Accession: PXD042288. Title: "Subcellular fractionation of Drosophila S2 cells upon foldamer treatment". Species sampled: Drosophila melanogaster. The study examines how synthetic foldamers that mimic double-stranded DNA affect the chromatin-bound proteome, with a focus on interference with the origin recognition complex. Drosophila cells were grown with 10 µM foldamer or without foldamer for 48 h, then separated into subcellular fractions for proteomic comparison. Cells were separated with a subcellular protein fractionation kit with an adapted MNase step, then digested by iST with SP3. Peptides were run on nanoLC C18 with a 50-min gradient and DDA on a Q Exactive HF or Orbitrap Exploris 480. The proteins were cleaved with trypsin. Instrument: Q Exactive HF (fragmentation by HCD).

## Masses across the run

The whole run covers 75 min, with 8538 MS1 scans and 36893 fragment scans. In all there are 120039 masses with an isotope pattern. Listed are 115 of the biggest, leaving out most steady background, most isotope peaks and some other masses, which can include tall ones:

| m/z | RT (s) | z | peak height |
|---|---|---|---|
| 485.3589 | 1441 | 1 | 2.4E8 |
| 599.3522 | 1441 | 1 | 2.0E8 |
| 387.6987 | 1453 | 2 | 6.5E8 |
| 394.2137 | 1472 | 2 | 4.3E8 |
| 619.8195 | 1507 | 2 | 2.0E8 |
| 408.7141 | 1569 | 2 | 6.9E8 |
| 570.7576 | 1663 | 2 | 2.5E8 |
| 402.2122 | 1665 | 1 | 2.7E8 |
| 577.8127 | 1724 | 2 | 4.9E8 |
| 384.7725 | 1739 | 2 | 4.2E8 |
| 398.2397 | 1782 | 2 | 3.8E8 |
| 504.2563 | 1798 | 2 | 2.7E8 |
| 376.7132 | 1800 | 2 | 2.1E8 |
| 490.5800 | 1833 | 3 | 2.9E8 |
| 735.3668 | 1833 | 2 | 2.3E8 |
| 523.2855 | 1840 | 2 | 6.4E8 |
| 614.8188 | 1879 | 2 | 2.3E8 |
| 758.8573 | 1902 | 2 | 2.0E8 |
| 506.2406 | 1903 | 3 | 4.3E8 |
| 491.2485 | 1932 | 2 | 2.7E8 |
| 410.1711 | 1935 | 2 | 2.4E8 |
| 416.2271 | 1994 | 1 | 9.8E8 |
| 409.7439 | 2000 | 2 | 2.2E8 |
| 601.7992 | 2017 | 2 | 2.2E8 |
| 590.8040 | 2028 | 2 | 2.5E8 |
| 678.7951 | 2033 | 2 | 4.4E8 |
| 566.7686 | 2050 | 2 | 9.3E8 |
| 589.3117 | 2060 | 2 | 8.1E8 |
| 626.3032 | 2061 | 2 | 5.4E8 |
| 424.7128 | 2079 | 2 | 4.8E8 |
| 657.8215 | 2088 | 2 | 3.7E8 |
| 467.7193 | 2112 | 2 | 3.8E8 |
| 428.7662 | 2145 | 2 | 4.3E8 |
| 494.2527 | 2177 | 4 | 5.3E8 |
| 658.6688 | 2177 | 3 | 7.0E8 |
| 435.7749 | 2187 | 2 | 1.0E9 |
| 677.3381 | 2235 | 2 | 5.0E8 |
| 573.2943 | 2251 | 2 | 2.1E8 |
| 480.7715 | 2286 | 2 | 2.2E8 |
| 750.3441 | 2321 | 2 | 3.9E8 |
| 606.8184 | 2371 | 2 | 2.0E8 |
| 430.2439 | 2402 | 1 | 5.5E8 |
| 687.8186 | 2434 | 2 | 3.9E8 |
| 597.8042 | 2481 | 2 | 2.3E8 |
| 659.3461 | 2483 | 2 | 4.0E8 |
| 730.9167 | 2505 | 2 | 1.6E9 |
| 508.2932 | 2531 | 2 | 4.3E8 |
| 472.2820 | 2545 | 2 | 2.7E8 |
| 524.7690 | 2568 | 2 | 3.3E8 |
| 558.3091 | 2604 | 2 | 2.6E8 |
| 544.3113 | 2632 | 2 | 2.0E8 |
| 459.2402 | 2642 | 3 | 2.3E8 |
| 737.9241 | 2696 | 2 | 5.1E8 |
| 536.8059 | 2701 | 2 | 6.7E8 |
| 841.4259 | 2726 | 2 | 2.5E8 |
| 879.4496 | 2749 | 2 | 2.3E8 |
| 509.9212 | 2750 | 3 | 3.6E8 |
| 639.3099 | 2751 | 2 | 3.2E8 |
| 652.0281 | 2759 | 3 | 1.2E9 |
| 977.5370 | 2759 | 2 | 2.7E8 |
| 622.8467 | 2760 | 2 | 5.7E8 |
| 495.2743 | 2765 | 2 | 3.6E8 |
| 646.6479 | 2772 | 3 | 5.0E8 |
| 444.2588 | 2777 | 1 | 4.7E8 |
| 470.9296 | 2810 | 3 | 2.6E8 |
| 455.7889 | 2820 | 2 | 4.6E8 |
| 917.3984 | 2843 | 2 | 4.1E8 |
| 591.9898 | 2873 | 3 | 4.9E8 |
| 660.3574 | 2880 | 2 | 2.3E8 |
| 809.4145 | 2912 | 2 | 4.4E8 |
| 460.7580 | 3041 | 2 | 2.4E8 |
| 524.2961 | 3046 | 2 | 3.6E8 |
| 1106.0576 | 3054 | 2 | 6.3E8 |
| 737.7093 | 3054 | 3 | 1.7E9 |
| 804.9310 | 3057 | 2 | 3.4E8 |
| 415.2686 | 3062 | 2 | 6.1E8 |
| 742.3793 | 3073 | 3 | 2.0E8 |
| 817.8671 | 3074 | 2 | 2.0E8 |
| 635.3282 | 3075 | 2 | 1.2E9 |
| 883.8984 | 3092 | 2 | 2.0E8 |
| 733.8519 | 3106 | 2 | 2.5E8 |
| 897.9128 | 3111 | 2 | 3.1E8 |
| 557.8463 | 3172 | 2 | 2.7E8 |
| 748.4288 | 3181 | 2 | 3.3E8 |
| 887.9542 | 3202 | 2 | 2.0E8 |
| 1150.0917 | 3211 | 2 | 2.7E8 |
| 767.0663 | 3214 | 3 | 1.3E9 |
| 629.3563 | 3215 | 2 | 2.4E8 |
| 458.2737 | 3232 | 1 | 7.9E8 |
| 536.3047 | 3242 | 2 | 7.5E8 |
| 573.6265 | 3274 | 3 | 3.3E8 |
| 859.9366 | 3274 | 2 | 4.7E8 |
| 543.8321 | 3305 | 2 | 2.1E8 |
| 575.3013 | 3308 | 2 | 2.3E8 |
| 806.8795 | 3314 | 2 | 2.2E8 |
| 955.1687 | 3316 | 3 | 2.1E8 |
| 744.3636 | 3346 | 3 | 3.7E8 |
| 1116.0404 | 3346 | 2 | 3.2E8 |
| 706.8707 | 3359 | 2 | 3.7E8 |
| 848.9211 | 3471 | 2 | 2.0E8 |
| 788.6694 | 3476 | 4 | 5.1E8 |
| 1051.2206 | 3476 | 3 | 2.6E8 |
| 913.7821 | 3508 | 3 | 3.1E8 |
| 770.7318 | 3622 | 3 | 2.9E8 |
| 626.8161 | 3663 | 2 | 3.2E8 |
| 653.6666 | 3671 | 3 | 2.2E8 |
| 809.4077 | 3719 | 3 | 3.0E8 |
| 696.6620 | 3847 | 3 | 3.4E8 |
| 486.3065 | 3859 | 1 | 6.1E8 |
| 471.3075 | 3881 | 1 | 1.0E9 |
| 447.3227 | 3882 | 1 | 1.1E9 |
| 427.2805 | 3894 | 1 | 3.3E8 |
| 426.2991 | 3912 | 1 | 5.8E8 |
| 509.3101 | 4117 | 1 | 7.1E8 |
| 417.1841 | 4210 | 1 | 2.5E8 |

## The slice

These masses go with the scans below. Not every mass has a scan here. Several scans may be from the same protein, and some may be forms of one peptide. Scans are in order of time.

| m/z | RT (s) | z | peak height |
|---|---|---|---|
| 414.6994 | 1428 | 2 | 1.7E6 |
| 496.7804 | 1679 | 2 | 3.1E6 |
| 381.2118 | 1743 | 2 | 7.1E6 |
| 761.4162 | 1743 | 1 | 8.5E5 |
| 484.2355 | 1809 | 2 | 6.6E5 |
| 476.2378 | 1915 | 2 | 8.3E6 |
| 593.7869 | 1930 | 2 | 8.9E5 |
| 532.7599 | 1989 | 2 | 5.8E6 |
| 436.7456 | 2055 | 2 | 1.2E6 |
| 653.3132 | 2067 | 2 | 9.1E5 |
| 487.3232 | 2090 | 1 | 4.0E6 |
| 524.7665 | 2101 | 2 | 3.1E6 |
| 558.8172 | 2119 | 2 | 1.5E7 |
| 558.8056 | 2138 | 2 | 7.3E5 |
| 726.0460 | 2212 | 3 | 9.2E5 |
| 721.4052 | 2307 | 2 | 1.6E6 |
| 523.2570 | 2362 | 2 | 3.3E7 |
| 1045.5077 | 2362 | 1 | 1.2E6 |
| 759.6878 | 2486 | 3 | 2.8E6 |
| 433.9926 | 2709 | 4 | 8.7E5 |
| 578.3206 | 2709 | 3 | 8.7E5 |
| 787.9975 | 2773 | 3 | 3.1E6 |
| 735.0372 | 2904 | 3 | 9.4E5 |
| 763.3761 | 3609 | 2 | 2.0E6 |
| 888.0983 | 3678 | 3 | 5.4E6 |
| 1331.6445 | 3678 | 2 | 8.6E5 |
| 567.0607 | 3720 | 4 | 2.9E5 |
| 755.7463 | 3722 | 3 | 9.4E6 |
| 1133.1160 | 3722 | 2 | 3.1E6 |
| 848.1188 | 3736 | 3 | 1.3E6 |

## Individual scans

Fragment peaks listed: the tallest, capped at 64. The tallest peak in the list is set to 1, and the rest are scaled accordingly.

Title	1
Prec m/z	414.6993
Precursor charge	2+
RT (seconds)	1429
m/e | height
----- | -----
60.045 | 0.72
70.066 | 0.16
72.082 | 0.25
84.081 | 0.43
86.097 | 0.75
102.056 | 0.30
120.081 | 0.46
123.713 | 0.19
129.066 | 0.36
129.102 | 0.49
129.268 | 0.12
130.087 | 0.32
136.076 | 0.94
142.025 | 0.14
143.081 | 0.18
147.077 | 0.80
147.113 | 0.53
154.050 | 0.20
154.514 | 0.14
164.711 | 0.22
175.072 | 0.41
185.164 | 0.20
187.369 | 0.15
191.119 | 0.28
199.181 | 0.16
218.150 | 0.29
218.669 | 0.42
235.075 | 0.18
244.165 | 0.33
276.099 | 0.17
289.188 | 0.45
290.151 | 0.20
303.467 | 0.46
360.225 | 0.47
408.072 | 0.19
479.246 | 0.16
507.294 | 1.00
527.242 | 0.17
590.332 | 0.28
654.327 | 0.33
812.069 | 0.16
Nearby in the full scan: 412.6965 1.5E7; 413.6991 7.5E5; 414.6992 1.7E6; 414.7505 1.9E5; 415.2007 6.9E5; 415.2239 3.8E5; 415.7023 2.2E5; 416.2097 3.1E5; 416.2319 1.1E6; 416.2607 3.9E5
Best candidate: SSM[+15.9949]FAAAK
Chance of being right: 99%
Interpreted peaks:
- y5, 507.294
- a2, 147.077
- a1, 60.045
- y1, 147.113
- y1-H2O, 129.102
- y4, 360.225
- immonium F, 120.081
- y3, 289.188
- immonium K-NH3, 84.081
- b2, 175.072
- y6, 654.327
- y1-NH3, 130.087
- y2, 218.150
- y6-CH4SO, 590.332
- int. FAA, 290.151
- int. SM[+15.9949], 235.075
- int. AA, 143.081

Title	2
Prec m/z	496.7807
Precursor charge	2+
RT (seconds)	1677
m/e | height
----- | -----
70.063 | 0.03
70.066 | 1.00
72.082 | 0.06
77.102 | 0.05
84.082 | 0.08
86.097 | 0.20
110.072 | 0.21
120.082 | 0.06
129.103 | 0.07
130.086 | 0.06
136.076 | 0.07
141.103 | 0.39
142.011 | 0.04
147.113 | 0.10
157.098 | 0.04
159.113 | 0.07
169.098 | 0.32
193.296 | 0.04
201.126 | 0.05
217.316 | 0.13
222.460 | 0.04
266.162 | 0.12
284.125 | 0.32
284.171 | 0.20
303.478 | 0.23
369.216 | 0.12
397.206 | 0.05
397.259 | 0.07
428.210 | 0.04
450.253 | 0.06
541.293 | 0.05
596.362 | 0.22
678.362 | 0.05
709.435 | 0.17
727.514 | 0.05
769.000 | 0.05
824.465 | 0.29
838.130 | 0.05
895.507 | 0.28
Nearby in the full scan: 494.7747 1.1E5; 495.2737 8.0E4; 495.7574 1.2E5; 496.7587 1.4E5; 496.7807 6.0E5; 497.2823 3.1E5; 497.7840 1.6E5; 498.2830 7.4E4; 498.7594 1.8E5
Best candidate: PADIAQLHK
Chance of being right: 99%
Interpreted peaks:
- immonium P, 70.066
- a2, 141.103
- b3, 284.125
- b2, 169.098
- y7, 824.465
- y8, 895.507
- y5, 596.362
- immonium H, 110.072
- y2, 284.171
- immonium L/I, 86.097
- y6, 709.435
- a4, 369.216
- y2-H2O, 266.162
- y1, 147.113
- immonium K-NH3, 84.082
- y1-H2O, 129.103
- y3, 397.259
- y1-NH3, 130.086
- b4, 397.206

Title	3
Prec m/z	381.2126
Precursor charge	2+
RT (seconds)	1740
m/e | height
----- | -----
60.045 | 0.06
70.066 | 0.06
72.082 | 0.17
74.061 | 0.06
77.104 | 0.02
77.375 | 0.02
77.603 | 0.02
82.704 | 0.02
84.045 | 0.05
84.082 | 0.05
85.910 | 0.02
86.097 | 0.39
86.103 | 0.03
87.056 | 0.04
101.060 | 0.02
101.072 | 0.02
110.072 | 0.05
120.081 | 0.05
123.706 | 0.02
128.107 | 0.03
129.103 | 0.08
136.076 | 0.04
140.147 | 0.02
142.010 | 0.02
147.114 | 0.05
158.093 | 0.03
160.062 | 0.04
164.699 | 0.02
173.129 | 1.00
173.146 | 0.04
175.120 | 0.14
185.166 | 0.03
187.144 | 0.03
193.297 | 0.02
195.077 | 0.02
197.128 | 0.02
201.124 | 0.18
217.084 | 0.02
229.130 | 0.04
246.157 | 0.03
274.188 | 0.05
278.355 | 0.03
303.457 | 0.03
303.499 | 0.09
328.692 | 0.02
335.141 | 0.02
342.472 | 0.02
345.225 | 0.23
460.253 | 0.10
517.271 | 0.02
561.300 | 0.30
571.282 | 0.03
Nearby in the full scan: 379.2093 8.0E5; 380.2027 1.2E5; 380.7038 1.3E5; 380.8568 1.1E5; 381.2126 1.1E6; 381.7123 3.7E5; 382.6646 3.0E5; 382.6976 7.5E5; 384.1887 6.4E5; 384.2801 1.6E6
Best candidate: SLTDVAR
Chance of being right: 98%
Interpreted peaks:
- a2, 173.129
- immonium L/I, 86.097
- y5, 561.300
- y3, 345.225
- b2, 201.124
- immonium V, 72.082
- y1, 175.120
- y4, 460.253
- immonium T, 74.061
- a1, 60.045
- y2-NH3, 229.130
- y1-NH3, 158.093
- y2, 246.157
- int. TD, 217.084
- y6-H2O 2+, 328.692

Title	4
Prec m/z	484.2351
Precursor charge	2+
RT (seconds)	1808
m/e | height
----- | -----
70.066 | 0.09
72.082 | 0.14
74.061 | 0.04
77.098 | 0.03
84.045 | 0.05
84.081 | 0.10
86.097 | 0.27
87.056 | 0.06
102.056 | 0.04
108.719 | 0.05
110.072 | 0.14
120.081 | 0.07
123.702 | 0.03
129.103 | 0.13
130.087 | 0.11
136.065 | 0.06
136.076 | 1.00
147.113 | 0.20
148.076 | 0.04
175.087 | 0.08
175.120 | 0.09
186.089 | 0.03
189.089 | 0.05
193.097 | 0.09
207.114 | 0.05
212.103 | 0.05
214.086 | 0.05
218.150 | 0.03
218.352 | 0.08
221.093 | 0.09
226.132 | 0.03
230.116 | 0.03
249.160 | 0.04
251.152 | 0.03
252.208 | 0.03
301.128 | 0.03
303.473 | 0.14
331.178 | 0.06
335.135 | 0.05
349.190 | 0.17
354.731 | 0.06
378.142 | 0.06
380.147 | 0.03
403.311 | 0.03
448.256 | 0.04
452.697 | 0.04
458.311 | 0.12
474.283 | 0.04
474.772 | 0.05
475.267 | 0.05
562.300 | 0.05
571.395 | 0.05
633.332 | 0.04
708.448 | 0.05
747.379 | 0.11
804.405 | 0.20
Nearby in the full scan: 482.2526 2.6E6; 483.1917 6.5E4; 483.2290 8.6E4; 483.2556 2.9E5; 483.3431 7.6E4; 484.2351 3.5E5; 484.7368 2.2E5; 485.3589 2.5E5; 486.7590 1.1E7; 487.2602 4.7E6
Best candidate: YGNANVW[+15.9949]K
Chance of being right: 90%
Interpreted peaks:
- immonium Y, 136.076
- y1, 147.113
- y7, 804.405
- y2, 349.190
- immonium V, 72.082
- y1-H2O, 129.103
- y6, 747.379
- y1-NH3, 130.087
- immonium K-NH3, 84.081
- b2, 221.093
- a2, 193.097
- y2-H2O, 331.178
- immonium N, 87.056
- b3, 335.135
- y4, 562.300
- y5, 633.332
- y3, 448.256
- int. NA, 186.089

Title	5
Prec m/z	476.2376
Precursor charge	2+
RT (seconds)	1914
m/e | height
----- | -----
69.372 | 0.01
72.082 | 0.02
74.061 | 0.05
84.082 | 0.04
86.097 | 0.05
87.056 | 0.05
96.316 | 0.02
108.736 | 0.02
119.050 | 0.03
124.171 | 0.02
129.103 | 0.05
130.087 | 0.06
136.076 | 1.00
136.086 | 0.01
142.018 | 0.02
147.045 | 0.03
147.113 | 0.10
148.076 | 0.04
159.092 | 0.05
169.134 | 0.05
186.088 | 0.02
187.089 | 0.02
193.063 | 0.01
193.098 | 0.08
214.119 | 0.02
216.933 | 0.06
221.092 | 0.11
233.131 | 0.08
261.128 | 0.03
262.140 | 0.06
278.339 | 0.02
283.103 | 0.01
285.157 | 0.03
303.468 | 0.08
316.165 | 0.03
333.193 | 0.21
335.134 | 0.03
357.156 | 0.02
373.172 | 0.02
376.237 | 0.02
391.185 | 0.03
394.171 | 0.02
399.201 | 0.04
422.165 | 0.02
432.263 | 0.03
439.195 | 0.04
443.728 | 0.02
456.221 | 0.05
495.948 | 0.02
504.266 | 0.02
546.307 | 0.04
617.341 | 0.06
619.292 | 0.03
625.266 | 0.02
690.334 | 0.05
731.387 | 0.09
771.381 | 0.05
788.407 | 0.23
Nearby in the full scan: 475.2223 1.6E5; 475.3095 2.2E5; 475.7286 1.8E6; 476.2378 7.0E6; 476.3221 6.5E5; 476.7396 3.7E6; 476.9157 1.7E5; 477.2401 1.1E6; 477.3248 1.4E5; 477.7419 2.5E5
Relative to scan 4, the neutral mass is about 16.00 Da lighter. Shared peaks include scan 4's b2, b3 and y1. Shifted by that mass: that scan's y2 to 333.193, y3 to 432.263, y4 to 546.307, y5 to 617.341, y6 to 731.387.
Best candidate: YGNANVWK
Chance of being right: 99%
Interpreted peaks:
- immonium Y, 136.076
- y7, 788.407
- y2, 333.193
- b2, 221.092
- y1, 147.113
- y6, 731.387
- a2, 193.098
- y5, 617.341
- y1-NH3, 130.087
- immonium W, 159.092
- y7-NH3, 771.381
- y1-H2O, 129.103
- immonium N, 87.056
- int. NANV, 399.201
- immonium K-NH3, 84.082
- y4, 546.307
- y3, 432.263
- int. ANV, 285.157
- b6, 619.292
- b3, 335.134
- y2-NH3, 316.165
- immonium V, 72.082
- int. NA, 186.088
- int. NV, 214.119

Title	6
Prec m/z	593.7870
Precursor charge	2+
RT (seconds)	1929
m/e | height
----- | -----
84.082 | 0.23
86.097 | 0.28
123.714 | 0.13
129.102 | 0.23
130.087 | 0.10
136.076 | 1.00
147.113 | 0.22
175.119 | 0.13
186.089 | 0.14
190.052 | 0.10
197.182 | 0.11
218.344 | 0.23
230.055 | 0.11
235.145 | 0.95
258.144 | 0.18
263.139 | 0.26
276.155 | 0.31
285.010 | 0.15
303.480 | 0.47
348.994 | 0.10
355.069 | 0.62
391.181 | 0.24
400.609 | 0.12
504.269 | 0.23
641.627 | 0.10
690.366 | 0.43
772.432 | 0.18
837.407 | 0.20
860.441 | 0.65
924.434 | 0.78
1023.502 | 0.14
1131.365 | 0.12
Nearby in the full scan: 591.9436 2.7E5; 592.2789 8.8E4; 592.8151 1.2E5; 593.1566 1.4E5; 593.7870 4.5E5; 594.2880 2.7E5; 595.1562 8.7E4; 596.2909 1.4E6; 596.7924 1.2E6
Best candidate: VYSM[+15.9949]SVIDEK
Chance of being right: 99%
Interpreted peaks:
- immonium Y, 136.076
- a2, 235.145
- y8, 924.434
- y8-CH4SO, 860.441
- y6, 690.366
- y2, 276.155
- immonium L/I, 86.097
- b2, 263.139
- y3, 391.181
- y4, 504.269
- y1-H2O, 129.102
- immonium K-NH3, 84.082
- y1, 147.113
- y7, 837.407
- y2-H2O, 258.144
- y9-CH4SO, 1023.502
- y1-NH3, 130.087

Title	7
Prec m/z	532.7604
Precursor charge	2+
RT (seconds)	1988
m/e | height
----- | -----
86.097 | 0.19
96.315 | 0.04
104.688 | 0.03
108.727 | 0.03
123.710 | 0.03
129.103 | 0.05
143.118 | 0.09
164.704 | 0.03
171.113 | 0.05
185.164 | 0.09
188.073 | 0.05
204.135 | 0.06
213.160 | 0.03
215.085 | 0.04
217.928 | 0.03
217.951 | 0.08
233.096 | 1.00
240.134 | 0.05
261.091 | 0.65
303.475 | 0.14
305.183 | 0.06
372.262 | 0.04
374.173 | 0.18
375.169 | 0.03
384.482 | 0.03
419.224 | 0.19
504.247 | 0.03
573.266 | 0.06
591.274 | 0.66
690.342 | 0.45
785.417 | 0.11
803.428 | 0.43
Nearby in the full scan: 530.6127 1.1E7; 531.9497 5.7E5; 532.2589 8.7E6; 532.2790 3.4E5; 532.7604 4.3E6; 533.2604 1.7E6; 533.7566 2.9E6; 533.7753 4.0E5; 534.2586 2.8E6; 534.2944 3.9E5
Best candidate: C[+58.0055]VLVGDGGTGK picked at isotope +1
Chance of being right: 90%
Interpreted peaks:
- a2, 233.096
- y7, 591.274
- b2, 261.091
- y8, 690.342
- y9, 803.428
- immonium L/I, 86.097
- y5, 419.224
- b3, 374.173
- y9-H2O, 785.417
- int. VL-CO, 185.164
- y3, 305.183
- y2, 204.135
- y7-H2O, 573.266
- y1-H2O, 129.103
- int. VL, 213.160

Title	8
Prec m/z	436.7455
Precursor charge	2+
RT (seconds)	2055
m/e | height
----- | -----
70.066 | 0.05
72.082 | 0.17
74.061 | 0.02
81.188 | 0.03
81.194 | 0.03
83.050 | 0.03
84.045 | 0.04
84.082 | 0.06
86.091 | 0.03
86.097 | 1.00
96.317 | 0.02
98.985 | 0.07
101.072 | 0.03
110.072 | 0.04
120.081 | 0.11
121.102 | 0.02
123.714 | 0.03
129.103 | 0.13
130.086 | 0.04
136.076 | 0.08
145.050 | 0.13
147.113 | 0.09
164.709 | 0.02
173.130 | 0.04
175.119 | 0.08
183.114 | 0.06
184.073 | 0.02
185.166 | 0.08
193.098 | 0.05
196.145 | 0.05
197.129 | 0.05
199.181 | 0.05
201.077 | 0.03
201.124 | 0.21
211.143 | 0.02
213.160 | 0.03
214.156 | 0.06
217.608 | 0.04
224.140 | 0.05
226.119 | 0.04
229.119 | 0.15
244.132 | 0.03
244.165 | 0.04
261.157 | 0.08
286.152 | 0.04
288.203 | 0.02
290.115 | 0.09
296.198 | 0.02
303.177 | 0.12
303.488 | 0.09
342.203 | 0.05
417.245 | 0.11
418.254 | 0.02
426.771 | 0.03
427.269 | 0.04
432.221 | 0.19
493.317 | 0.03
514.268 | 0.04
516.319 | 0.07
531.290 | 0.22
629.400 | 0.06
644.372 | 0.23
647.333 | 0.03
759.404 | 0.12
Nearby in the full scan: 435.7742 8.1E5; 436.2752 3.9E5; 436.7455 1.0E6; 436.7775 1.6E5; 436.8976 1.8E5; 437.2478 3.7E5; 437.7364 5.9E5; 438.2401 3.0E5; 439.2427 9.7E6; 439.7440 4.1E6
Best candidate: LDLVEQR
Chance of being right: 99%
Interpreted peaks:
- immonium L/I, 86.097
- y5, 644.372
- y4, 531.290
- a2, 201.124
- y3, 432.221
- immonium V, 72.082
- b2, 229.119
- y2, 303.177
- y6, 759.404
- y1, 175.119
- int. LV-CO, 185.166
- b3, 342.203
- y4-NH3, 514.268
- immonium E-H2O, 84.045
- y2-NH3, 286.152
- int. LV, 213.160
- immonium Q, 101.072

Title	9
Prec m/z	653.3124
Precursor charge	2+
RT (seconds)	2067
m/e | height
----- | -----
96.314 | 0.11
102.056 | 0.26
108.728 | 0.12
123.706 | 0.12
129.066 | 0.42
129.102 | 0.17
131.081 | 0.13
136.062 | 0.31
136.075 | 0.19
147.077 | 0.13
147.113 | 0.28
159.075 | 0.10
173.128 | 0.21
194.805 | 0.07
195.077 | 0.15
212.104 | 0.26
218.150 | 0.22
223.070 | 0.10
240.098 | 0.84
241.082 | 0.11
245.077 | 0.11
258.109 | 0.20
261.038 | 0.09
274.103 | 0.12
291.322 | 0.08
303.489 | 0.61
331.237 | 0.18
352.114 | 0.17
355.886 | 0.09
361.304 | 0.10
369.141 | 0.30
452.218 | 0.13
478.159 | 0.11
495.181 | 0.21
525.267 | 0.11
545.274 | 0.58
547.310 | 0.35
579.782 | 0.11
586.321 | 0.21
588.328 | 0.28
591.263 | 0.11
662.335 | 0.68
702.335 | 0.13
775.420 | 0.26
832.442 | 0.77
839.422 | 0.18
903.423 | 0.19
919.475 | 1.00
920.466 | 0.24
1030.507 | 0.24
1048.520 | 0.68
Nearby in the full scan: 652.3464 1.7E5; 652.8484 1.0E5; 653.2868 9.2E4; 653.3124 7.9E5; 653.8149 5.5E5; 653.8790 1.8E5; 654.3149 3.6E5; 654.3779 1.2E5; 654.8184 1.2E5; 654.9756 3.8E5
Best candidate: EQESGLDSELAK
Chance of being right: 99%
Interpreted peaks:
- y9, 919.475
- b2-H2O, 240.098
- y8, 832.442
- y6, 662.335
- y10, 1048.520
- y5, 547.310
- b3-H2O, 369.141
- y1, 147.113
- a1, 102.056
- y7, 775.420
- y10-H2O, 1030.507
- y2, 218.150
- b2, 258.109
- y3, 331.237
- y1-H2O, 129.102
- int. ESG, 274.103
- y11-H2O 2+, 579.782
- b2-NH3, 241.082

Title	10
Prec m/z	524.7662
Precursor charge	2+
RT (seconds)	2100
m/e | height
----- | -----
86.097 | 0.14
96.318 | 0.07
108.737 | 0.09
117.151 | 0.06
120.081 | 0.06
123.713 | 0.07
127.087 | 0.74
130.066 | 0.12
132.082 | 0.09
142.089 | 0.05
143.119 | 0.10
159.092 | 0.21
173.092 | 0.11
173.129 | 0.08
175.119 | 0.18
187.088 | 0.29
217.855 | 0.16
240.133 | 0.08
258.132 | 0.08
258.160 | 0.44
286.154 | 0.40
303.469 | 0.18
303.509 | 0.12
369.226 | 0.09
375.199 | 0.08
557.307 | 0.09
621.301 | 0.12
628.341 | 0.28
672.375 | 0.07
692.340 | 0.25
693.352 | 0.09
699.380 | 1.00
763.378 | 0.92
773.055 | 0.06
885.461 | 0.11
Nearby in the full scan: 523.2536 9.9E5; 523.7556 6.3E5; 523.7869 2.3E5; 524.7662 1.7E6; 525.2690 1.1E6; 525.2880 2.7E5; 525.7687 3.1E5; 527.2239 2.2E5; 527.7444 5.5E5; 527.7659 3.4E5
Best candidate: VWAAM[+15.9949]VAER
Chance of being right: 99%
Interpreted peaks:
- y7-CH4SO, 699.380
- y7, 763.378
- a2, 258.160
- b2, 286.154
- y6-CH4SO, 628.341
- y6, 692.340
- immonium W, 159.092
- y1, 175.119
- y5, 621.301
- y8-CH4SO, 885.461
- y5-CH4SO, 557.307
- y3, 375.199

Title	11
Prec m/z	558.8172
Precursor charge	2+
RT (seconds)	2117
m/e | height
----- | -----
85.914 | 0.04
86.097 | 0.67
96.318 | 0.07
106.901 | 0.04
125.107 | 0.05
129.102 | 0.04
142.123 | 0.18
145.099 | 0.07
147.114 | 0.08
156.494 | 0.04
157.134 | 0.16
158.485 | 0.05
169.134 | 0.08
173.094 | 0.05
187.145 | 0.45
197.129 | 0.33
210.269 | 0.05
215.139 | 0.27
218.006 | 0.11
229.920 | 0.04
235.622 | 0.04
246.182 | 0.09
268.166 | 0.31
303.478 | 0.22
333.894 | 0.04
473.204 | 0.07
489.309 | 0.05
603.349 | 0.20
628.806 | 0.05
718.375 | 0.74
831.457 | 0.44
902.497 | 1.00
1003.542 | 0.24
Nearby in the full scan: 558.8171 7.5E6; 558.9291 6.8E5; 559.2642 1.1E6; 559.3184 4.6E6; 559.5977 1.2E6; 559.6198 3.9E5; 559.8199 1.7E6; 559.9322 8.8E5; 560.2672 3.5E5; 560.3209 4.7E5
Best candidate: LTAIDNSGVVK
Chance of being right: 99%
Interpreted peaks:
- y9, 902.497
- y7, 718.375
- immonium L/I, 86.097
- a2, 187.145
- y8, 831.457
- b2-H2O, 197.129
- b3-H2O, 268.166
- b2, 215.139
- y10, 1003.542
- y6, 603.349
- y2, 246.182
- y1, 147.114
- int. TA-CO, 145.099
- y5, 489.309
- int. TA, 173.094
- y1-H2O, 129.102

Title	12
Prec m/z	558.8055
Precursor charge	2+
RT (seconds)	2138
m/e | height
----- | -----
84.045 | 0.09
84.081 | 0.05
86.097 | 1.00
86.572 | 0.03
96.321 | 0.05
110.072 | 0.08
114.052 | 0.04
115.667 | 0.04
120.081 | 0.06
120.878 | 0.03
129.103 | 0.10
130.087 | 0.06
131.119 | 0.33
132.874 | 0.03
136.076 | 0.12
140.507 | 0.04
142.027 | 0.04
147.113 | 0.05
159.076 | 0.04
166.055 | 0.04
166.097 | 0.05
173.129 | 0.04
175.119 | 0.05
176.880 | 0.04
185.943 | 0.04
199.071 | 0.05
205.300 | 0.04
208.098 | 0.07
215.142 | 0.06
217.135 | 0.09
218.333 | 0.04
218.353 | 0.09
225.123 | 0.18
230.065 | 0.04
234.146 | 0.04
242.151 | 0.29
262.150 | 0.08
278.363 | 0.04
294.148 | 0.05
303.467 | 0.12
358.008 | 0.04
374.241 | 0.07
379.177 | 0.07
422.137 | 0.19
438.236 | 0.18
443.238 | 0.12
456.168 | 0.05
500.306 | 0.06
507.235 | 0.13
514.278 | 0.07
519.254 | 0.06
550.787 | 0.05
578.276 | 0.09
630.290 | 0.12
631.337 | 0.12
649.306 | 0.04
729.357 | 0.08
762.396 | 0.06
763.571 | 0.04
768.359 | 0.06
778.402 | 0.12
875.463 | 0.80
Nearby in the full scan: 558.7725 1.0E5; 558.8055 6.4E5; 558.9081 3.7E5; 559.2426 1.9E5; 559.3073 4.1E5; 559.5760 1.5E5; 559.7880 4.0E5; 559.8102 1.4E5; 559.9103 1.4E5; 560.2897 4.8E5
Best candidate: LQPFEQQVK
Chance of being right: 95%
Interpreted peaks:
- immonium L/I, 86.097
- y7, 875.463
- b2, 242.151
- y7 2+, 438.236
- b2-NH3, 225.123
- int. PFEQQ, 630.290
- y5, 631.337
- y1-H2O, 129.103
- immonium E-H2O, 84.045
- int. PFEQQV, 729.357
- y3, 374.241
- y1-NH3, 130.087
- immonium F, 120.081
- y1, 147.113
- immonium K-NH3, 84.081

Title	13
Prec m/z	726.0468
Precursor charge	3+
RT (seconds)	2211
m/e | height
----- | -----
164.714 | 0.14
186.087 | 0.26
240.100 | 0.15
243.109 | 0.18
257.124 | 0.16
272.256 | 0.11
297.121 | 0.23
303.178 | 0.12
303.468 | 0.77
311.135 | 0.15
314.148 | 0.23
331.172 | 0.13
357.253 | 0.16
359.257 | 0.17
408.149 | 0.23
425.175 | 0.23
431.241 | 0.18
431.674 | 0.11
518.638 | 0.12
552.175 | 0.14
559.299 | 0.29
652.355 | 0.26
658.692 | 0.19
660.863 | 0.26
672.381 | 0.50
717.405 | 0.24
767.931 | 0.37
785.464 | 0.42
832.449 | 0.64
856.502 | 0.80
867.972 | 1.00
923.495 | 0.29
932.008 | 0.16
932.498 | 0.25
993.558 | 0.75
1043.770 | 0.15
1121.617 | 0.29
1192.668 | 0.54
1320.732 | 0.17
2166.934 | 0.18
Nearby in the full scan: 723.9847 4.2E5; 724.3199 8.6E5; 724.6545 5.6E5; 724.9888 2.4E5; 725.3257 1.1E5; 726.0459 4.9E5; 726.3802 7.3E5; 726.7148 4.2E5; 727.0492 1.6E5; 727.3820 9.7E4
Best candidate: ANQQAETLQAQHALLQQQR
Chance of being right: 99%
Interpreted peaks:
- y15 2+, 867.972
- y7, 856.502
- y8, 993.558
- y14 2+, 832.449
- y10, 1192.668
- y5, 672.381
- y6, 785.464
- y13 2+, 767.931
- y16-NH3 2+, 923.495
- y9, 1121.617
- y4, 559.299
- y11-NH3 2+, 652.355
- y11 2+, 660.863
- b2, 186.087
- y12 2+, 717.405
- b3, 314.148
- b4-NH3, 425.175
- b3-NH3, 297.121
- int. NQ, 243.109
- y3, 431.241
- y11, 1320.732
- int. QQ, 257.124
- y16 2+, 932.008
- y2, 303.178

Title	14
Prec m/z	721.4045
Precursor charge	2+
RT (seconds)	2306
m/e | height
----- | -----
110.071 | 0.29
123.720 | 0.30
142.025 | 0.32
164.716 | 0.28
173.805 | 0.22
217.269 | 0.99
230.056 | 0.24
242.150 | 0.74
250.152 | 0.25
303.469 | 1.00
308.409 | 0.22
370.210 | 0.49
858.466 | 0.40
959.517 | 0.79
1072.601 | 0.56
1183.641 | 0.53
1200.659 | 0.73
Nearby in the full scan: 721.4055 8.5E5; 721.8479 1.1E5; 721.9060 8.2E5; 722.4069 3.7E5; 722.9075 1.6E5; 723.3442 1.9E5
Best candidate: LQQLTVQNQELK
Chance of being right: 90%
Interpreted peaks:
- y8, 959.517
- b2, 242.150
- y10, 1200.659
- y9, 1072.601
- y10-NH3, 1183.641
- b3, 370.210
- y7, 858.466

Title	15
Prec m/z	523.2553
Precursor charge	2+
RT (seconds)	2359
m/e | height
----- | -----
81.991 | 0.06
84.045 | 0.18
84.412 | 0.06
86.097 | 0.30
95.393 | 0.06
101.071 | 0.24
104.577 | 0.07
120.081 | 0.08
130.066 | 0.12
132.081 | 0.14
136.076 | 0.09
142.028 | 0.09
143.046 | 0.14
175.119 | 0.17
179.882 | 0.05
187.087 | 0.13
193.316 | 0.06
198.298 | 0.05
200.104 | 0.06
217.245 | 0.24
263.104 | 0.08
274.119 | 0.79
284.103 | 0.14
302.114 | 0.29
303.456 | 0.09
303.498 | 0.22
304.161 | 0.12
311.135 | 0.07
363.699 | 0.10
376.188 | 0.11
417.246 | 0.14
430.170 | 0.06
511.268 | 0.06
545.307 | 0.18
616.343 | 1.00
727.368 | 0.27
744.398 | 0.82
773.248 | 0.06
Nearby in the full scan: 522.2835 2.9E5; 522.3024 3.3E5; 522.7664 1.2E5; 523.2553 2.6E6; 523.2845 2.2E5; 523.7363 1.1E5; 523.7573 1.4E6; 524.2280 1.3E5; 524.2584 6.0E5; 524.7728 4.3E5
Best candidate: DWQAQIER
Chance of being right: 99%
Interpreted peaks:
- y5, 616.343
- y6, 744.398
- a2, 274.119
- immonium L/I, 86.097
- b2, 302.114
- y6-NH3, 727.368
- immonium Q, 101.071
- y4, 545.307
- immonium E-H2O, 84.045
- y1, 175.119
- y3, 417.246
- b2-H2O, 284.103
- y2, 304.161
- y6-H2O 2+, 363.699
- int. QA, 200.104
- b3, 430.170

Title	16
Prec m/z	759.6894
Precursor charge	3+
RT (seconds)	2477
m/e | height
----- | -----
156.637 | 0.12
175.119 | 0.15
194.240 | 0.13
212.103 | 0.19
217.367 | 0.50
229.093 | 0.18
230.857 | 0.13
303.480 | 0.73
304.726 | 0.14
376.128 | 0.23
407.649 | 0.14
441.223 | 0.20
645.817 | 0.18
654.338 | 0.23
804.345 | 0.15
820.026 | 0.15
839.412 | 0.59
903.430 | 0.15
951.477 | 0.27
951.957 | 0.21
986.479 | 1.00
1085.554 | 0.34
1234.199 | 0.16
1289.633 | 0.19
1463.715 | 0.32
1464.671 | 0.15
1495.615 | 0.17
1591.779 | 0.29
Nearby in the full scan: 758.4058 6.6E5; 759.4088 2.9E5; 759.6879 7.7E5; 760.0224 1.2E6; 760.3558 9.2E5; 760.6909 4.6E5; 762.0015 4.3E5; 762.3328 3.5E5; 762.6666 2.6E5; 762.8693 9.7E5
Best candidate: NNM[+15.9949]PNVQSSGFVFGQNVHER
Chance of being right: 99%
Interpreted peaks:
- y8, 986.479
- y7, 839.412
- y9, 1085.554
- y13, 1463.715
- y14, 1591.779
- y17 2+, 951.477
- y5, 654.338
- b3, 376.128
- y3, 441.223
- y11, 1289.633
- int. PN, 212.103
- b2, 229.093
- y1, 175.119

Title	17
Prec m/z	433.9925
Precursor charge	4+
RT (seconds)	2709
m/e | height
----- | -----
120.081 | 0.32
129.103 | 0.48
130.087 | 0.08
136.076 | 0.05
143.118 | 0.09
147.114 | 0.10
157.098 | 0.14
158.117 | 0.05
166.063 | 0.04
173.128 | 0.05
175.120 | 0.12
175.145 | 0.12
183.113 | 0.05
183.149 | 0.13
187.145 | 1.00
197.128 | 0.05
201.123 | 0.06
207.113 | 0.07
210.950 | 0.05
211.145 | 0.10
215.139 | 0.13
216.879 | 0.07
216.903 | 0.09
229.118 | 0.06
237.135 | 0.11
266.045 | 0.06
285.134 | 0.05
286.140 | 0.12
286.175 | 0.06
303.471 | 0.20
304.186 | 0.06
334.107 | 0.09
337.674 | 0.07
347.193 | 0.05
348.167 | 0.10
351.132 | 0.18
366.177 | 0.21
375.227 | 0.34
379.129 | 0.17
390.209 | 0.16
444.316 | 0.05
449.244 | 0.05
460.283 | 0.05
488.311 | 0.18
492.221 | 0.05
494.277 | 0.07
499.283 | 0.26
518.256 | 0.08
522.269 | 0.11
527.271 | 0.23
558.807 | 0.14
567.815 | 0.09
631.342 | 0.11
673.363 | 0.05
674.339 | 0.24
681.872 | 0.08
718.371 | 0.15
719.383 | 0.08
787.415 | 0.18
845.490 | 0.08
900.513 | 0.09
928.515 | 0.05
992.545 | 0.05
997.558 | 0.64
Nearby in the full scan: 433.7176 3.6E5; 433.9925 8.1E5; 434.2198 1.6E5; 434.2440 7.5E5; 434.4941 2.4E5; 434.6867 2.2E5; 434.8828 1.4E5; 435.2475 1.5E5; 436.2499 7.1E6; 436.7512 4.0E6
Best candidate: TLGVEVHPLIFHTNR
Chance of being right: 99%
Interpreted peaks:
- a2, 187.145
- y8, 997.558
- int. GV-CO, 129.103
- immonium F, 120.081
- y8 2+, 499.283
- y5, 674.339
- y4, 527.271
- int. EVH, 366.177
- y6, 787.415
- y3, 390.209
- y9-H2O 2+, 558.807
- int. GV, 157.098
- b2, 215.139
- int. PL-CO, 183.149
- int. GVE, 286.140
- y1, 175.120
- int. VH, 237.135
- int. PL, 211.145
- int. EVH-H2O, 348.167
- y9 2+, 567.815
- y7, 900.513
- y11 2+, 681.872
- y5 2+, 337.674
- int. VE-CO, 201.123
- int. VE, 229.118
- b9-H2O, 928.515
- y11-NH3 2+, 673.363
- b2-H2O, 197.128
- int. FH, 285.134

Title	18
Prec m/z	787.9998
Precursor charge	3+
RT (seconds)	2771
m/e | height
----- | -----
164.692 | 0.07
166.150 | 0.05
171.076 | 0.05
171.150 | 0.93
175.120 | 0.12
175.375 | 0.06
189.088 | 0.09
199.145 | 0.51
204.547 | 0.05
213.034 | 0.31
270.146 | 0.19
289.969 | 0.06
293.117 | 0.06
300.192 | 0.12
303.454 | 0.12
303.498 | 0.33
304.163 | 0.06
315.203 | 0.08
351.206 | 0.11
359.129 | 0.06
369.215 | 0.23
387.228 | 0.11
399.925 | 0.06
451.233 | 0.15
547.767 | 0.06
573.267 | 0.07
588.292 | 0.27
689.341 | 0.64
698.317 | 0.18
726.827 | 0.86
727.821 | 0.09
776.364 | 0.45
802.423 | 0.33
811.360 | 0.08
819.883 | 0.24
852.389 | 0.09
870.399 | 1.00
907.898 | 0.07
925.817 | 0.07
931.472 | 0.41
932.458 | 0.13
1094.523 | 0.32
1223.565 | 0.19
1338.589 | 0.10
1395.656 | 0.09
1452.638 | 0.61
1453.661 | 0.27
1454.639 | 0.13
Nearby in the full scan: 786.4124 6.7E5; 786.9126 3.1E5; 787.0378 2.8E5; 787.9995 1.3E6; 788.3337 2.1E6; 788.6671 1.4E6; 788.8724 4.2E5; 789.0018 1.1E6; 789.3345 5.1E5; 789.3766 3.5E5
Best candidate: unidentified

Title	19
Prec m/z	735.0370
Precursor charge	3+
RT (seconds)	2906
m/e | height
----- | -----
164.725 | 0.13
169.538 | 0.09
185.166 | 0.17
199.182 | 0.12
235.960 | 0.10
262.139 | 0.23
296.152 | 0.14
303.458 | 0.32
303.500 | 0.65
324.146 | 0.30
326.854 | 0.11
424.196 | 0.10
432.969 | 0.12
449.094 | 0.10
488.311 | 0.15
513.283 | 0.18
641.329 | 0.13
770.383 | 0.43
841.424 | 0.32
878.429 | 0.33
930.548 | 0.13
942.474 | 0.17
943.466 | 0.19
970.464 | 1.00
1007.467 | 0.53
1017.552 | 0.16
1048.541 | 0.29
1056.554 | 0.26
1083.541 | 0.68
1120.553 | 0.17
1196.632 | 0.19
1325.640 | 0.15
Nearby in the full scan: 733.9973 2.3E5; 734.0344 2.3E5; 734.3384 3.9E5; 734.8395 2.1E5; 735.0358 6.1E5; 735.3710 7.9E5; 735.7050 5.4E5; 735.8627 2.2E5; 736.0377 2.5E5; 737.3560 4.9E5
Best candidate: RVEQQEAELIEM[+15.9949]QDLLDK
Chance of being right: 99%
Interpreted peaks:
- b8, 970.464
- b9, 1083.541
- y8, 1007.467
- b6, 770.383
- y7, 878.429
- b7, 841.424
- y9-CH4SO, 1056.554
- y2, 262.139
- b10, 1196.632
- b4, 513.283
- y9, 1120.553
- y4, 488.311
- b5, 641.329

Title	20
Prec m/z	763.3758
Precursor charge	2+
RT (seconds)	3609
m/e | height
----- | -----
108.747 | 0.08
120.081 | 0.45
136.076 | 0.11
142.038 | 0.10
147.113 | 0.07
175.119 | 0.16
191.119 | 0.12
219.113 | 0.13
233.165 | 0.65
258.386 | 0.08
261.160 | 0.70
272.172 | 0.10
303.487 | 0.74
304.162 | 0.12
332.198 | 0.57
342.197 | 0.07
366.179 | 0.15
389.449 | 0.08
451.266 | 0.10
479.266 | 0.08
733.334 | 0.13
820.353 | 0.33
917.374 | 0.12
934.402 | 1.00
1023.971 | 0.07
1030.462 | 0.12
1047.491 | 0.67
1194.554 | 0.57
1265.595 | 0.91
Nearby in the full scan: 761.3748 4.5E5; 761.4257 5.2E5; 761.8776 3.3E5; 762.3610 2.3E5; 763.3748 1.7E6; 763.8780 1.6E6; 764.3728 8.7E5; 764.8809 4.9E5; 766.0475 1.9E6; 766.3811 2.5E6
Best candidate: LFAFLNSNWEER
Chance of being right: 99%
Interpreted peaks:
- y7, 934.402
- y10, 1265.595
- b2, 261.160
- y8, 1047.491
- a2, 233.165
- y9, 1194.554
- b3, 332.198
- immonium F, 120.081
- y6, 820.353
- y1, 175.119
- int. FAF, 366.179
- int. FA, 219.113
- y5, 733.334
- y2, 304.162
- y7-NH3, 917.374
- int. FA-CO, 191.119
- y8-NH3, 1030.462
- b4, 479.266

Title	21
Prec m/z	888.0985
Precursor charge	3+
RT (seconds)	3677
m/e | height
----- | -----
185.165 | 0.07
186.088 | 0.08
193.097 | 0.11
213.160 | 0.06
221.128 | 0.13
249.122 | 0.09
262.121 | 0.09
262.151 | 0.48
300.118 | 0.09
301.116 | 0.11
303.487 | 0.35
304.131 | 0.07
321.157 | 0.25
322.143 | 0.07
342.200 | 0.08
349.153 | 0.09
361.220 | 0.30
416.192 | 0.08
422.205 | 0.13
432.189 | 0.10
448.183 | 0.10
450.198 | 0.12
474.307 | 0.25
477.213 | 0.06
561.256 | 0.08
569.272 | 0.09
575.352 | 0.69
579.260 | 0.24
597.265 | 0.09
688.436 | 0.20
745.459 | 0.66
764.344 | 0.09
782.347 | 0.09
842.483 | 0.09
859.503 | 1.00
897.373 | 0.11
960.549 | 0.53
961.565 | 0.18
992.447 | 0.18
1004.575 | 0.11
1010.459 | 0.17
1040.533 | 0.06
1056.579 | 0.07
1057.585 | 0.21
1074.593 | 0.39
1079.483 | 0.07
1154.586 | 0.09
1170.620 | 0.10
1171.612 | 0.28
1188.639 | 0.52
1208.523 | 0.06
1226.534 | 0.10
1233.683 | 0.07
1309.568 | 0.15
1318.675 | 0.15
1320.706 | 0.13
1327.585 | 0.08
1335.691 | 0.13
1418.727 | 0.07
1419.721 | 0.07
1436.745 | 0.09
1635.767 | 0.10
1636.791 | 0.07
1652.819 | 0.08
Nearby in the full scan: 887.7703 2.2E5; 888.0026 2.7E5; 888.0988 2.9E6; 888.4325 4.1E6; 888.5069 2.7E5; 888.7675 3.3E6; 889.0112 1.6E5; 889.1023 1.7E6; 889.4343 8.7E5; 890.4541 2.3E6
Best candidate: GAGYTFGQDISETFNNTNGLTLVSR
Chance of being right: 99%
Interpreted peaks:
- y8, 859.503
- y5, 575.352
- y7, 745.459
- y9, 960.549
- y11, 1188.639
- y2, 262.151
- y10, 1074.593
- y3, 361.220
- y11-NH3, 1171.612
- a4, 321.157
- y4, 474.307
- b6-H2O, 579.260
- y6, 688.436
- b10-H2O, 992.447
- b10, 1010.459
- y12-NH3, 1318.675
- b13-H2O, 1309.568
- y12, 1335.691
- int. TF-CO, 221.128
- a5, 422.205
- b5, 450.198
- int. GQD, 301.116
- b9, 897.373
- b5-H2O, 432.189
- y11-H2O, 1170.620
- int. FGQD, 448.183
- b12, 1226.534
- a6, 569.272
- int. TF, 249.122
- b4, 349.153
- b6, 597.265
- int. FN, 262.121
- b8, 782.347
- y8-NH3, 842.483
- y13, 1436.745
- b8-H2O, 764.344
- b3, 186.088
- b13, 1327.585
- y15, 1652.819
- int. LV-CO, 185.165
- int. GYT-H2O, 304.131
- int. GYT, 322.143
- y10-H2O, 1056.579
- b11-H2O, 1079.483
- y13-NH3, 1419.721
- y13-H2O, 1418.727
- int. LV, 213.160
- b12-H2O, 1208.523
- int. TFNN, 477.213

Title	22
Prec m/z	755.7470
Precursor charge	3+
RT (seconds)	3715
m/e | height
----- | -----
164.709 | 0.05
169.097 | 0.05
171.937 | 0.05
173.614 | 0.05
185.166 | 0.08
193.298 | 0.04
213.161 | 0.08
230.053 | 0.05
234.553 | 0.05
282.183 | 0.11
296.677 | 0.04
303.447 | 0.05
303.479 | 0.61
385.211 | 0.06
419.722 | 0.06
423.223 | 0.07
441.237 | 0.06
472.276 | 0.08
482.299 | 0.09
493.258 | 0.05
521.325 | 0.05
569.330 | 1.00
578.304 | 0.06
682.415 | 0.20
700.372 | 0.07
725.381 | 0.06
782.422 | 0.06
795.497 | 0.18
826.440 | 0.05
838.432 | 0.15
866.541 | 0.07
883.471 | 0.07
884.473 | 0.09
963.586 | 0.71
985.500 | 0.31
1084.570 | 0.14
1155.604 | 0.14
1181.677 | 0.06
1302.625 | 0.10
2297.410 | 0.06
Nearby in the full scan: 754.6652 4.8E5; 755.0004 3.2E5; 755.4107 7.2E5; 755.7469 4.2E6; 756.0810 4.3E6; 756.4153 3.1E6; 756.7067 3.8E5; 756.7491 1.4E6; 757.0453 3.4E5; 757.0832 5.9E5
Best candidate: LVGDPNLEFVAM[+15.9949]PALLPPEVK
Chance of being right: 99%
Interpreted peaks:
- y5, 569.330
- y9, 963.586
- b9, 985.500
- y6, 682.415
- y7, 795.497
- b8, 838.432
- b11, 1155.604
- b10, 1084.570
- int. PAL, 282.183
- b12, 1302.625
- y9 2+, 482.299
- b2, 213.161
- a2, 185.166
- y4, 472.276
- int. PNLEFV, 700.372
- int. PPEV, 423.223
- y8, 866.541
- y16-H2O 2+, 883.471
- y11, 1181.677
- b6-H2O, 578.304
- b4, 385.211
- int. PA, 169.097

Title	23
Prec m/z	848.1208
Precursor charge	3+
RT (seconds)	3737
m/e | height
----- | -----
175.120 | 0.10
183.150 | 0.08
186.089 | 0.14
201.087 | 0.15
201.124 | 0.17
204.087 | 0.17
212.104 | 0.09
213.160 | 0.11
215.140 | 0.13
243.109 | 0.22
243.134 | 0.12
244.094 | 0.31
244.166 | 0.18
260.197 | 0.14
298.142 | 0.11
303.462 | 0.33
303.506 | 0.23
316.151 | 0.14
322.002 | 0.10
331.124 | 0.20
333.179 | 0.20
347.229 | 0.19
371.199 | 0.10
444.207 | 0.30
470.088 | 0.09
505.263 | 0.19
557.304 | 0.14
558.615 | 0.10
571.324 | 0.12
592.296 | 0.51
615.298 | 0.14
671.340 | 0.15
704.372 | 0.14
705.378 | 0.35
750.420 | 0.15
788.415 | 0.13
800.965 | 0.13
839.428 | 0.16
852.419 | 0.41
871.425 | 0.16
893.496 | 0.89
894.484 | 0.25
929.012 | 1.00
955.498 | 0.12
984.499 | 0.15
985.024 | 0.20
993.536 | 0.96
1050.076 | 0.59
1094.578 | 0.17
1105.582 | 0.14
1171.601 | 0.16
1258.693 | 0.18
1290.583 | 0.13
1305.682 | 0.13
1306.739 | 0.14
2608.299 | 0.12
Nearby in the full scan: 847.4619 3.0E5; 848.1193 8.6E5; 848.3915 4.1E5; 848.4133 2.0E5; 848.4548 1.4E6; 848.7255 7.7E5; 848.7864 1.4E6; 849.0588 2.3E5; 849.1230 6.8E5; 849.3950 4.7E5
Best candidate: LSDQLEAGQQTIAVLRDEVESLK
Chance of being right: 99%
Interpreted peaks:
- y17 2+, 929.012
- y18 2+, 993.536
- y16 2+, 893.496
- y19 2+, 1050.076
- int. DQ, 244.094
- b4, 444.207
- y18-NH3 2+, 985.024
- int. SDQ, 331.124
- y3, 347.229
- y11, 1258.693
- b2, 201.124
- y21 2+, 1171.601
- int. EA, 201.087
- b18 2+, 984.499
- int. GQ, 186.089
- b3, 316.151
- y20-NH3 2+, 1105.582
- y2, 260.197
- b5, 557.304
- y6, 704.372
- int. TI, 215.140
- int. LE, 243.134
- int. VL, 213.160
- b3-H2O, 298.142

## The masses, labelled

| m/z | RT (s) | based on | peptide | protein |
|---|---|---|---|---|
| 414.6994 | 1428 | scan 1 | SSM[+15.9949]FAAAK | RanBP3 |
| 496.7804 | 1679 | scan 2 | PADIAQLHK | RanBP3 |
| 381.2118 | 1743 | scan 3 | SLTDVAR | RanBP3 |
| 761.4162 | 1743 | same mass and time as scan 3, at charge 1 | SLTDVAR | RanBP3 |
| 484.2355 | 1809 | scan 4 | YGNANVW[+15.9949]K | mts |
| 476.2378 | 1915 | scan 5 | YGNANVWK | mts |
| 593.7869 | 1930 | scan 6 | VYSM[+15.9949]SVIDEK | Bub3 |
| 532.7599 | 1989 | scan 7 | C[+58.0055]VLVGDGGTGK picked at isotope +1 | Ran |
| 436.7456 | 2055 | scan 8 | LDLVEQR | Gmap |
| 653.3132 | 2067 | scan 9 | EQESGLDSELAK | Gmap |
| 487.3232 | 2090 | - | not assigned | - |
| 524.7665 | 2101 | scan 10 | VWAAM[+15.9949]VAER | RanBP3 |
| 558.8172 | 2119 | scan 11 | LTAIDNSGVVK | RanBP3 |
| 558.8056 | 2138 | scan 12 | LQPFEQQVK | Gmap |
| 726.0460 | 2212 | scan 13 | ANQQAETLQAQHALLQQQR | Gmap |
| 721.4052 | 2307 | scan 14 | LQQLTVQNQELK | Gmap |
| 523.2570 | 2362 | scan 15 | DWQAQIER | Ran |
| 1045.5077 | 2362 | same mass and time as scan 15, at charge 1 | DWQAQIER | Ran |
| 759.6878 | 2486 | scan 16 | NNM[+15.9949]PNVQSSGFVFGQNVHER | RanBP3 |
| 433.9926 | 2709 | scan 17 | TLGVEVHPLIFHTNR | Ran |
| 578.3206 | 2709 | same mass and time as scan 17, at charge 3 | TLGVEVHPLIFHTNR | Ran |
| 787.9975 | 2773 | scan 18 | not assigned | - |
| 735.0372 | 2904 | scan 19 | RVEQQEAELIEM[+15.9949]QDLLDK | Gmap |
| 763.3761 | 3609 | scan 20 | LFAFLNSNWEER | RanBP3 |
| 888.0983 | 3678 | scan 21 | GAGYTFGQDISETFNNTNGLTLVSR | mts |
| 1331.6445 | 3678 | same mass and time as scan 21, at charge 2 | GAGYTFGQDISETFNNTNGLTLVSR | mts |
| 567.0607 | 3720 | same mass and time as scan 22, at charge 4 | LVGDPNLEFVAM[+15.9949]PALLPPEVK | Ran |
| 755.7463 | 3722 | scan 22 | LVGDPNLEFVAM[+15.9949]PALLPPEVK | Ran |
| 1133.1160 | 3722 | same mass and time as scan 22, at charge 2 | LVGDPNLEFVAM[+15.9949]PALLPPEVK | Ran |
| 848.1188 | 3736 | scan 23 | LSDQLEAGQQTIAVLRDEVESLK | Gmap |

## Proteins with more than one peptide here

- Scans 1, 2, 3, 10, 11, 16 and 20: 7 peptides of LD02979p (RanBP3, Q9VCI7). These scans cover residues 111-138, 218-224, 258-269, 304-312, 320-330 and 338-346 of its 449 residues.
- Scans 4, 5 and 21: 2 peptides of Serine/threonine-protein phosphatase PP2A (mts, P23696). These scans cover residues 137-144 and 215-239 of its 309 residues.
- Scans 7, 15, 17 and 22: 4 peptides of GTP-binding nuclear protein Ran (Ran, Q9VZ23). These scans cover residues 13-23, 42-56, 168-188 and 192-199 of its 216 residues.
- Scans 8, 9, 12, 13, 14, 19 and 23: 7 peptides of Golgi microtubule-associated protein, isoform D (Gmap, A0A4D6K5M0). These scans cover residues 250-267, 420-431, 536-542, 840-851, 956-964, 1072-1090 and 1174-1196 of its 1401 residues.